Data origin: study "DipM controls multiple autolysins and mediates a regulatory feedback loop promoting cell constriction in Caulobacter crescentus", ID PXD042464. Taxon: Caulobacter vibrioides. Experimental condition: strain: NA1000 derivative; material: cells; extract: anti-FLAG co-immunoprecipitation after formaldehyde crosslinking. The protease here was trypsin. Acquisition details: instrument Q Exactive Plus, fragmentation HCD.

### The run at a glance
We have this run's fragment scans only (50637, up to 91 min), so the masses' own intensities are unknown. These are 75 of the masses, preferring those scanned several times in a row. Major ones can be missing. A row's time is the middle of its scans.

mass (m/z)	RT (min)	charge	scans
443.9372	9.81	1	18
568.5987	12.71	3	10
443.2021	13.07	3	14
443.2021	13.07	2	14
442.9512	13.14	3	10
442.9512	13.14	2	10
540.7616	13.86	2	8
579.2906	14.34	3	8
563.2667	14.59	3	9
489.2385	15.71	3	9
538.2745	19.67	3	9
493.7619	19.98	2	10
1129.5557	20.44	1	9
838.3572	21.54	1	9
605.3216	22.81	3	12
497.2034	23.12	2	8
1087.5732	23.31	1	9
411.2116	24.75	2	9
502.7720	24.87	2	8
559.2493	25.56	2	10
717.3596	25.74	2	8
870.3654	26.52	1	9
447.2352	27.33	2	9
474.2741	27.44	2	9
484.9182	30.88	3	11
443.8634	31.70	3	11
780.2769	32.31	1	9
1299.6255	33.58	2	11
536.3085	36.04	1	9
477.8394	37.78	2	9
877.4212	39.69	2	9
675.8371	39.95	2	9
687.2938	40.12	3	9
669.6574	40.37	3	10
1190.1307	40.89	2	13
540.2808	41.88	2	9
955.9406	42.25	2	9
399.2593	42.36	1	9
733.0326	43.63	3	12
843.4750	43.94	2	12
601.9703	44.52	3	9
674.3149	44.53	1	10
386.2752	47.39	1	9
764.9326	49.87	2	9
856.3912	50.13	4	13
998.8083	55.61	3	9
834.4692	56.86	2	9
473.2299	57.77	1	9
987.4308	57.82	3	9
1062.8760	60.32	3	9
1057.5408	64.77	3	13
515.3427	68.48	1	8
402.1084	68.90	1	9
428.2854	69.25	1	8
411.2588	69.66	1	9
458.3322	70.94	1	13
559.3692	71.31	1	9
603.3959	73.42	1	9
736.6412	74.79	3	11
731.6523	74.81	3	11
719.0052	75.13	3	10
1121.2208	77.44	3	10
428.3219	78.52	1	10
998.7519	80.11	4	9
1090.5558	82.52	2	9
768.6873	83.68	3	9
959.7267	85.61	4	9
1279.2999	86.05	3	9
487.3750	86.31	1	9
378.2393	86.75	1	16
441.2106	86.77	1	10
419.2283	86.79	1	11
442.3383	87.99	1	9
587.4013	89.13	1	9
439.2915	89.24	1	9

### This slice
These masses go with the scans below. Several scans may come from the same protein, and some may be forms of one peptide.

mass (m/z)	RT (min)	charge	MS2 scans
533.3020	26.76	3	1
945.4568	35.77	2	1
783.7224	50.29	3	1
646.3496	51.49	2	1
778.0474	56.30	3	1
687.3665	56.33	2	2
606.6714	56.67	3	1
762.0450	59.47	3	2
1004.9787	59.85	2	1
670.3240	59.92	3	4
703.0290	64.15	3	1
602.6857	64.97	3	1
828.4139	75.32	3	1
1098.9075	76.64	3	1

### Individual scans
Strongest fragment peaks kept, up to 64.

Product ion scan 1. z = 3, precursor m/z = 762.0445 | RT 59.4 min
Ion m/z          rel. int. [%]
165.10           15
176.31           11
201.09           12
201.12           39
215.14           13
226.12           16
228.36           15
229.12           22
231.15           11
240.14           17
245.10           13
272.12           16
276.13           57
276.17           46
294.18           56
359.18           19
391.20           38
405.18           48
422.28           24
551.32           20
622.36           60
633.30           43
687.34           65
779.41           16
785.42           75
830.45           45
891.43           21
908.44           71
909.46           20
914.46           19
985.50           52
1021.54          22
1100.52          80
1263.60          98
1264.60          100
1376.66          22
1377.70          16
Peptide call: FKDIFQEIYDAEYAEKFK
ID confidence: 0.99
Runners-up: nothing close
Marked peaks: y2 = 294.18, y3 = 422.28, y4 = 551.32, y5 = 622.36, y6 = 785.42, y7 = 914.46, y8 = 985.50, y9 = 1100.52, y10 = 1263.60, y11 = 1376.66, b2 = 276.17, b3 = 391.20, b6 = 779.41, b7 = 908.44, b8 = 1021.54, b7-NH3 = 891.43, AE internal = 201.09, DI-CO internal = 201.12, DI internal = 229.12, FQ internal = 276.13, FQE internal = 405.18, y10 isotope = 1264.60

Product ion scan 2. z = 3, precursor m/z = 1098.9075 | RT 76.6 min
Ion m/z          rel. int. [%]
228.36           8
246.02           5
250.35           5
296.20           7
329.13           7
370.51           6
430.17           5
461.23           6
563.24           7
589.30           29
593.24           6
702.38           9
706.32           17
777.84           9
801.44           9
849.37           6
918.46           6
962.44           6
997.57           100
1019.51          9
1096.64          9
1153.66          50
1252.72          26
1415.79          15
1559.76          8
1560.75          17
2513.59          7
Peptide call: VLPC[+57.0215]ATYLTGQYGLNDLYVGVPVVIGAGGAEK
ID confidence: 0.90
Runners-up: nothing close
Marked peaks: y5 = 461.23, y7 = 589.30, y8 = 702.38, y9 = 801.44, y11 = 997.57, y12 = 1096.64, y13 = 1153.66, y14 = 1252.72, y15 = 1415.79, b8 = 918.46, b9 = 1019.51, VPV internal = 296.20, PC[+57.0215]A internal = 329.13, PC[+57.0215]AT internal = 430.17, PC[+57.0215]ATY internal = 593.24, PC[+57.0215]ATYL internal = 706.32

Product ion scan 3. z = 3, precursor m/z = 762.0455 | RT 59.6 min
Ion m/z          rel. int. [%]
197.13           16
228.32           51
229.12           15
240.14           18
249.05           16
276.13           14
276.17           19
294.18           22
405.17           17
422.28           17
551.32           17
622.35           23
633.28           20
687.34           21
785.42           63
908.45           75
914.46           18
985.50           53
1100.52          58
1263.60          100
Same precursor as scan 1 and at about the same time. Recurring here: scan 1's y3, y4, y5, y6, y7, y8, y9 and y10.
Peptide call: FKDIFQEIYDAEYAEKFK
ID confidence: 0.99
Runners-up: nothing close
Marked peaks: y2 = 294.18, y3 = 422.28, y4 = 551.32, y5 = 622.35, y6 = 785.42, y7 = 914.46, y8 = 985.50, y9 = 1100.52, y10 = 1263.60, b2 = 276.17, b7 = 908.45, DI internal = 229.12, FQ internal = 276.13, FQE internal = 405.17

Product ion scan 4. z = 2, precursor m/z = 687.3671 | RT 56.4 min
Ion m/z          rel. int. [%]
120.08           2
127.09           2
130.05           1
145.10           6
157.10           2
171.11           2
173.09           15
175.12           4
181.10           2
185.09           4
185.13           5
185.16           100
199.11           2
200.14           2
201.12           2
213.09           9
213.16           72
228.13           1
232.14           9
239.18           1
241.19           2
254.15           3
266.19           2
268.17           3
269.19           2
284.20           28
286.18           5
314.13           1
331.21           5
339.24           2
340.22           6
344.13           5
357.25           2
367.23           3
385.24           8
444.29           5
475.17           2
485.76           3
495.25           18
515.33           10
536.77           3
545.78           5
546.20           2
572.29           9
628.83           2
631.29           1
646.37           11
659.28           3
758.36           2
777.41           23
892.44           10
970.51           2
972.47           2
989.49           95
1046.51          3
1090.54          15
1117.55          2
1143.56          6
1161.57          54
Peptide call: VIATPDMMALVGR
ID confidence: 0.99
Runners-up: nothing close
Marked peaks: y1 = 175.12, y2 = 232.14, y3 = 331.21, y4 = 444.29, y5 = 515.33, y6 = 646.37, y7 = 777.41, y8 = 892.44, y9 = 989.49, y9 2+ = 495.25, y10 = 1090.54, y10 2+ = 545.78, y11 = 1161.57, b2 = 213.16, b3 = 284.20, b4 = 385.24, y9-NH3 = 972.47, y10-H2O 2+ = 536.77, y11-H2O = 1143.56, y11-H2O 2+ = 572.29, y12-H2O 2+ = 628.83, b3-H2O = 266.19, b4-H2O = 367.23, a2 = 185.16, a4 = 357.25, AT-CO internal = 145.10, VG internal = 157.10, TP-CO internal = 171.11, AT internal = 173.09, TP-H2O internal = 181.10, PD-CO internal = 185.09, IA internal = 185.13, TP internal = 199.11, PD internal = 213.09, IAT-H2O internal = 268.17, IAT internal = 286.18, TPD internal = 314.13, PDM internal = 344.13, PDMM internal = 475.17, PDMMA internal = 546.20

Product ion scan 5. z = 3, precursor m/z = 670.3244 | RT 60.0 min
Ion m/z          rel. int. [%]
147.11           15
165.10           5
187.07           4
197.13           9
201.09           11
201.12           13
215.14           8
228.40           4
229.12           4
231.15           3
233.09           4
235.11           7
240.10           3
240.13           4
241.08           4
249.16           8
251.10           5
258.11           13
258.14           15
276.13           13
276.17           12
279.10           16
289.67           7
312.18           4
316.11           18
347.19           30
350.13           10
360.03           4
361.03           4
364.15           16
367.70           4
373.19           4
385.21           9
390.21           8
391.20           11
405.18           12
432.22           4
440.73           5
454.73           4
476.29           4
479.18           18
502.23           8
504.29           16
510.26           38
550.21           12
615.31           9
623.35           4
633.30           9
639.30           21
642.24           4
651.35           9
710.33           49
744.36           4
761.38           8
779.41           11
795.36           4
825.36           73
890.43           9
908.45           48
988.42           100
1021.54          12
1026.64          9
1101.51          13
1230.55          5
Against scan 1, this peptide measures about 275.16 Da lighter. Shared peaks include that scan's b2, b3, b6, b7 and b8. Shifted by that mass: that scan's y3 to 147.11 (y1 here), y5 to 347.19 (y3 here), y6 to 510.26 (y4 here), y7 to 639.30 (y5 here), y8 to 710.33 (y6 here).
Peptide call: FKDIFQEIYDAEYAEK
ID confidence: 0.99
Runners-up: nothing close
Marked peaks: y1 = 147.11, y3 = 347.19, y4 = 510.26, y5 = 639.30, y6 = 710.33, y7 = 825.36, y8 = 988.42, y9 = 1101.51, y10 = 1230.55, b2 = 276.17, b3 = 391.20, b5 = 651.35, b6 = 779.41, b6 2+ = 390.21, b7 = 908.45, b7 2+ = 454.73, b8 = 1021.54, y2-H2O = 258.14, b3-H2O = 373.19, b7-H2O = 890.43, DA internal = 187.07, AE internal = 201.09, DI-CO internal = 201.12, DI internal = 229.12, YA internal = 235.11, QE-H2O internal = 240.10, YD-CO internal = 251.10, QE internal = 258.11, FQ internal = 276.13, YD internal = 279.10, DAE internal = 316.11, YDA internal = 350.13, AEY internal = 364.15, FQE internal = 405.18, YDAE internal = 479.18

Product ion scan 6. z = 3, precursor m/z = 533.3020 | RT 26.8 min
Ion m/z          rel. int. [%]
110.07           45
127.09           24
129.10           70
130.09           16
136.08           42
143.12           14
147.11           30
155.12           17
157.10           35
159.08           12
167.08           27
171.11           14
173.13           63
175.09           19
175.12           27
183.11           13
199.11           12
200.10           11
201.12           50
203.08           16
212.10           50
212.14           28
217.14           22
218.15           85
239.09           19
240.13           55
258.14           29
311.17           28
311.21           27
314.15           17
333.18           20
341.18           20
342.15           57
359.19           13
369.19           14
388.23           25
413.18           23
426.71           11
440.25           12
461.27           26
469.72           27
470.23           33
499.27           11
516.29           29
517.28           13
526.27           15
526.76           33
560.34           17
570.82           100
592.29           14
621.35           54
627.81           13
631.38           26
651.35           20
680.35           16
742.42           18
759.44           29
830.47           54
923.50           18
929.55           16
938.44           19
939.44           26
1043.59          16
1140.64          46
Peptide call: VGTVTPNVAQAVKDAK
ID confidence: 0.99
Runners-up: nothing close
Marked peaks: y1 = 147.11, y2 = 218.15, y3 = 333.18, y4 = 461.27, y5 = 560.34, y6 = 631.38, y7 = 759.44, y8 = 830.47, y9 = 929.55, y10 = 1043.59, y11 = 1140.64, y11 2+ = 570.82, y12 2+ = 621.35, b2 = 157.10, b3 = 258.14, y1-NH3 = 130.09, y2-NH3 = 201.12, y7-NH3 = 742.42, b3-H2O = 240.13, b5-H2O = 440.25, b7-H2O = 651.35, a2 = 129.10, VA-CO internal = 143.12, GT internal = 159.08, VA internal = 171.11, TP internal = 199.11, AQ internal = 200.10, PN internal = 212.10, PNV internal = 311.17, GTVT internal = 359.19

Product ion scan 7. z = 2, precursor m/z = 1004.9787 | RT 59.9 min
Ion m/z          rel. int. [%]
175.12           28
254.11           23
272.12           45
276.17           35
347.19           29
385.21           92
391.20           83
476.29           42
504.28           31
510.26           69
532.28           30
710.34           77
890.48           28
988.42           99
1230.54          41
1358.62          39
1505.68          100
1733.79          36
The same neutral mass as scan 5, at another charge and at about the same time. Recurring here: that scan's b2, b3, y3, y4, y6, y8 and y10.
Peptide call: FKDIFQEIYDAEYAEK
ID confidence: 0.99
Runners-up: nothing close
Marked peaks: y3 = 347.19, y4 = 510.26, y6 = 710.34, y8 = 988.42, y10 = 1230.54, y11 = 1358.62, y12 = 1505.68, b2 = 276.17, b3 = 391.20, b4 = 504.28, b14 = 1733.79, a4 = 476.29

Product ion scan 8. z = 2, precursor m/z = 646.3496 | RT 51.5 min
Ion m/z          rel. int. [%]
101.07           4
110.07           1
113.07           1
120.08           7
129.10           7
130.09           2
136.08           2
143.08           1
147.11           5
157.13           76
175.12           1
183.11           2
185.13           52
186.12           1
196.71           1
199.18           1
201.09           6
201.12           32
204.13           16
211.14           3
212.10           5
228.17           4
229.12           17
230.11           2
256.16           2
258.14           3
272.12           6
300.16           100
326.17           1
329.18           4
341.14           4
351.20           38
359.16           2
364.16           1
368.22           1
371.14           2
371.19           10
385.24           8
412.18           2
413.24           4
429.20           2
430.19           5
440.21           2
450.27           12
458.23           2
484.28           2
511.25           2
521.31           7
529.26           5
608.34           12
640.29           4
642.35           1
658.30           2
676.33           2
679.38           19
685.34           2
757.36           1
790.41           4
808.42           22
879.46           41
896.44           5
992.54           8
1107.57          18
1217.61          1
Peptide call: ALDIAEASAVFGK
ID confidence: 0.99
Runners-up: nothing close
Marked peaks: y1 = 147.11, y2 = 204.13, y3 = 351.20, y4 = 450.27, y5 = 521.31, y6 = 608.34, y7 = 679.38, y8 = 808.42, y9 = 879.46, y10 = 992.54, y11 = 1107.57, b2 = 185.13, b3 = 300.16, b4 = 413.24, b5 = 484.28, y1-H2O = 129.10, y1-NH3 = 130.09, y2-H2O = 186.12, y8-H2O = 790.41, a2 = 157.13, a4 = 385.24, AE internal = 201.09, LD-CO internal = 201.12, ASA-H2O internal = 212.10, LD internal = 229.12, ASA internal = 230.11, SAV internal = 258.14, AEA internal = 272.12, ASAV internal = 329.18, AEAS internal = 359.16, DIAE internal = 429.20, Imm-F = 120.08

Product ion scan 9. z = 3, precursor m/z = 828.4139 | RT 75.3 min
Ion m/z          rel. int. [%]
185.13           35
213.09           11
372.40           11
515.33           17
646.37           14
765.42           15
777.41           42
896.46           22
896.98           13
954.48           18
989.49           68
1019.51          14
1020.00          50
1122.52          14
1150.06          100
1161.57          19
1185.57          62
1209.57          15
Against scan 4, this peptide measures about 1109.50 Da heavier. Recurring here: scan 4's y5, y6, y7, y9 and y11.
Peptide call: IAGGFMDFDRVIATPDMMALVGR
ID confidence: 0.99
Runners-up: nothing close
Marked peaks: y5 = 515.33, y6 = 646.37, y7 = 777.41, y9 = 989.49, y11 = 1161.57, y14 2+ = 765.42, y16 2+ = 896.46, y18 2+ = 1019.51, y21 2+ = 1150.06, y22 2+ = 1185.57, b2 = 185.13, b11 = 1209.57, PD internal = 213.09

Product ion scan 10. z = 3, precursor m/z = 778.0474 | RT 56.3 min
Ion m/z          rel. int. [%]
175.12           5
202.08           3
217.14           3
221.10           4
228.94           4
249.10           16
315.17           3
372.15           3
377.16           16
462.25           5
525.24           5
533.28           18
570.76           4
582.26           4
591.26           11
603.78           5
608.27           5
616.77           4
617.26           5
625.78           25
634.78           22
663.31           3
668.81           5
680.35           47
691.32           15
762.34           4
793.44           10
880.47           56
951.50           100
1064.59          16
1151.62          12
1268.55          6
Peptide call: [-17.0265]-QHQKGESTSTNSIASIFAWTR
ID confidence: 0.99
Runners-up: nothing close
Marked peaks: y1 = 175.12, y3 = 462.25, y4 = 533.28, y5 = 680.35, y6 = 793.44, y7 = 880.47, y8 = 951.50, y9 = 1064.59, y10 = 1151.62, b2 = 249.10, b3 = 377.16, b6 = 691.32, b11 2+ = 591.26, b12 = 1268.55, b12 2+ = 634.78, b10-H2O 2+ = 525.24, b11-H2O 2+ = 582.26, b12-H2O 2+ = 625.78, a2 = 221.10, NS internal = 202.08, KGE internal = 315.17

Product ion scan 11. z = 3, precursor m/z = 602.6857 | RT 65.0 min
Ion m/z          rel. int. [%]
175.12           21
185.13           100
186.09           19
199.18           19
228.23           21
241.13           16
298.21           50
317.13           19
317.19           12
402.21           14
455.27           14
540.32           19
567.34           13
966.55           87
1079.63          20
Peptide call: IALIGAGMIGGTLAHIAAR
ID confidence: 0.90
Runners-up: nothing close
Marked peaks: y1 = 175.12, y3 = 317.19, y5 = 567.34, y9 2+ = 455.27, y10 = 966.55, y11 = 1079.63, y11 2+ = 540.32, b2 = 185.13, b3 = 298.21, GAG internal = 186.09, GAGM internal = 317.13

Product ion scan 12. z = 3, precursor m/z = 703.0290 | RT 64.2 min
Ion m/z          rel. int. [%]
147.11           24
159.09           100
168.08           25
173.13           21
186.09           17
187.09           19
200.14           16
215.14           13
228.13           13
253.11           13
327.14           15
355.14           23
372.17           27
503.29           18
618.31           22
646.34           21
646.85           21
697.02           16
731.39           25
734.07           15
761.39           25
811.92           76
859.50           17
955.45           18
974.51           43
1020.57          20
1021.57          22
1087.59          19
Peptide call: QGWLTTEGFLDKIDENLK
ID confidence: 0.99
Runners-up: nothing close
Marked peaks: y1 = 147.11, y4 = 503.29, y5 = 618.31, y6 = 731.39, y7 = 859.50, y8 = 974.51, y9 = 1087.59, y11 2+ = 646.34, y13 2+ = 761.39, y14 2+ = 811.92, b2 = 186.09, b3 = 372.17, b2-H2O = 168.08, b3-NH3 = 355.14, p-H2O 3+ = 697.02, NL-CO internal = 200.14, LT internal = 215.14, NL internal = 228.13, Imm-W = 159.09

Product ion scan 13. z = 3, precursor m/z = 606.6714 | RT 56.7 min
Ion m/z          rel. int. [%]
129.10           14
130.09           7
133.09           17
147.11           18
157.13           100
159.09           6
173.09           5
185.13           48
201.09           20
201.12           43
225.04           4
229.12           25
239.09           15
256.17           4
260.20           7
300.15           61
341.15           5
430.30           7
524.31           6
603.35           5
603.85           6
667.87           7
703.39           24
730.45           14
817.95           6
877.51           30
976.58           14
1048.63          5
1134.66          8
Compared with scan 8, this peptide measures about 526.31 Da heavier. Shared peaks include that scan's b2, b3 and y1. Shifted by that mass: scan 8's y2 to 730.45 (y7 here), y3 to 877.51 (y8 here), y4 to 976.58 (y9 here), y6 to 1134.66 (y11 here).
Peptide call: ALDIAEASAVFGKDVALK
ID confidence: 0.99
Runners-up: nothing close
Marked peaks: y1 = 147.11, y2 = 260.20, y4 = 430.30, y7 = 730.45, y8 = 877.51, y9 = 976.58, y10 2+ = 524.31, y11 = 1134.66, y12 2+ = 603.35, y13 2+ = 667.87, y14 2+ = 703.39, b2 = 185.13, b3 = 300.15, y1-H2O = 129.10, y1-NH3 = 130.09, a2 = 157.13, AE-CO internal = 173.09, AE internal = 201.09, LD-CO internal = 201.12, LD internal = 229.12, y12 2+ isotope = 603.85

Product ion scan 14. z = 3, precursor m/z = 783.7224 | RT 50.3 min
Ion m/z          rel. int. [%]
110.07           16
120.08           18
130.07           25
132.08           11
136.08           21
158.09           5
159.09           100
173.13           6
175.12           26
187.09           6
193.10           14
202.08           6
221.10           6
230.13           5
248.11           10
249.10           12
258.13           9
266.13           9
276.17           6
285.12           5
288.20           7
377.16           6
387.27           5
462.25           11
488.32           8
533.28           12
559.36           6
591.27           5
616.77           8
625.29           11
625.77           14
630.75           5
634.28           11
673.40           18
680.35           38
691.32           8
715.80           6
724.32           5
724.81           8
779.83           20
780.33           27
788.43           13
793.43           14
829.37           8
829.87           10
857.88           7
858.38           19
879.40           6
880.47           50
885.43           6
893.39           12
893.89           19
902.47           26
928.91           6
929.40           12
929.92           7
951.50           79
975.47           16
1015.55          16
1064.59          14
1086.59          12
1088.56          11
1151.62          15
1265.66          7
Relative to scan 10, this peptide measures about 17.02 Da heavier. Shared peaks include scan 10's y3, y4, y5, y6, y7, y8, y9 and y10. Shifted by that mass: that scan's b2 to 266.13.
Peptide call: QHQKGESTSTNSIASIFAWTR
ID confidence: 0.99
Runners-up: nothing close
Marked peaks: y1 = 175.12, y2 = 276.17, y3 = 462.25, y4 = 533.28, y5 = 680.35, y6 = 793.43, y7 = 880.47, y8 = 951.50, y9 = 1064.59, y10 = 1151.62, y11 = 1265.66, b2 = 266.13, y1-NH3 = 158.09, b2-H2O = 248.11, b2-NH3 = 249.10, b3-NH3 = 377.16, b6-NH3 = 691.32, b8-NH3 = 879.40, b11-NH3 2+ = 591.27, b12-H2O 2+ = 634.28, NS internal = 202.08, AW-CO internal = 230.13, AW internal = 258.13, Imm-H = 110.07, Imm-F = 120.08, Imm-W = 159.09

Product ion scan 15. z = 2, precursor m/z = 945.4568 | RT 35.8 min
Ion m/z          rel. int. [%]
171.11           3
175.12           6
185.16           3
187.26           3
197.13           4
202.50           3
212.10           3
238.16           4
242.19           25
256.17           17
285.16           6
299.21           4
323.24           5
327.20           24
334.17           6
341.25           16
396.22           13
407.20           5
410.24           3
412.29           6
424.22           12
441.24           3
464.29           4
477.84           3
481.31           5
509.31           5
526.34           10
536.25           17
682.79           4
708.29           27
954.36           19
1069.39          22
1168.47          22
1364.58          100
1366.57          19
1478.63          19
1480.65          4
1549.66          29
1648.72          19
Peptide call: IKVANPVVDMDGDEMTR
ID confidence: 0.99
Runners-up: nothing close
Marked peaks: y1 = 175.12, y3 = 407.20, y4 = 536.25, y6 = 708.29, y8 = 954.36, y9 = 1069.39, y10 = 1168.47, y12 = 1364.58, y12 2+ = 682.79, y13 = 1478.63, y14 = 1549.66, y15 = 1648.72, b2 = 242.19, b3 = 341.25, b4 = 412.29, b5 = 526.34, b3-H2O = 323.24, b5-NH3 = 509.31, VA internal = 171.11, PV internal = 197.13, NP internal = 212.10, VAN internal = 285.16, KVA internal = 299.21, NPVV internal = 410.24

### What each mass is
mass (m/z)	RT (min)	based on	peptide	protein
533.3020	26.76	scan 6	VGTVTPNVAQAVKDAK	rplA
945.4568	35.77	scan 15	IKVANPVVDMDGDEMTR	Isocitrate dehydrogenase [NADP] (A0A0H3C9I5)
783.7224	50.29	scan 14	QHQKGESTSTNSIASIFAWTR	Isocitrate dehydrogenase [NADP] (A0A0H3C9I5)
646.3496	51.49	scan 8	ALDIAEASAVFGK	mdh
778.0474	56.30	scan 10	[-17.0265]-QHQKGESTSTNSIASIFAWTR	Isocitrate dehydrogenase [NADP] (A0A0H3C9I5)
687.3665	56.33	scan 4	VIATPDMMALVGR	rplA
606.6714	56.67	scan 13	ALDIAEASAVFGKDVALK	mdh
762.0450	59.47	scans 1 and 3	FKDIFQEIYDAEYAEKFK	Isocitrate dehydrogenase [NADP] (A0A0H3C9I5)
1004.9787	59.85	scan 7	FKDIFQEIYDAEYAEK	Isocitrate dehydrogenase [NADP] (A0A0H3C9I5)
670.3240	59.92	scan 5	FKDIFQEIYDAEYAEK	Isocitrate dehydrogenase [NADP] (A0A0H3C9I5)
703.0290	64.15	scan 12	QGWLTTEGFLDKIDENLK	Isocitrate dehydrogenase [NADP] (A0A0H3C9I5)
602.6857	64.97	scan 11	IALIGAGMIGGTLAHIAAR	mdh
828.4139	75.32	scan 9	IAGGFMDFDRVIATPDMMALVGR	rplA
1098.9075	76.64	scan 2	VLPC[+57.0215]ATYLTGQYGLNDLYVGVPVVIGAGGAEK	mdh

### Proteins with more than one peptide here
- Scans 1, 3, 5, 7, 10, 12, 14 and 15: 5 peptides of Isocitrate dehydrogenase [NADP] (CCNA_02607, A0A0H3C9I5). These scans cover residues 4-20, 221-238, 316-336 and 382-399 of its 403 residues.
- Scans 2, 8, 11 and 13: 4 peptides of Malate dehydrogenase (mdh, B8GVT2). These scans cover residues 6-24, 44-61 and 253-284 of its 320 residues.
- Scans 4, 6 and 9: 3 peptides of Large ribosomal subunit protein uL1 (rplA, B8H0P3). These scans cover residues 102-124 and 140-155 of its 229 residues.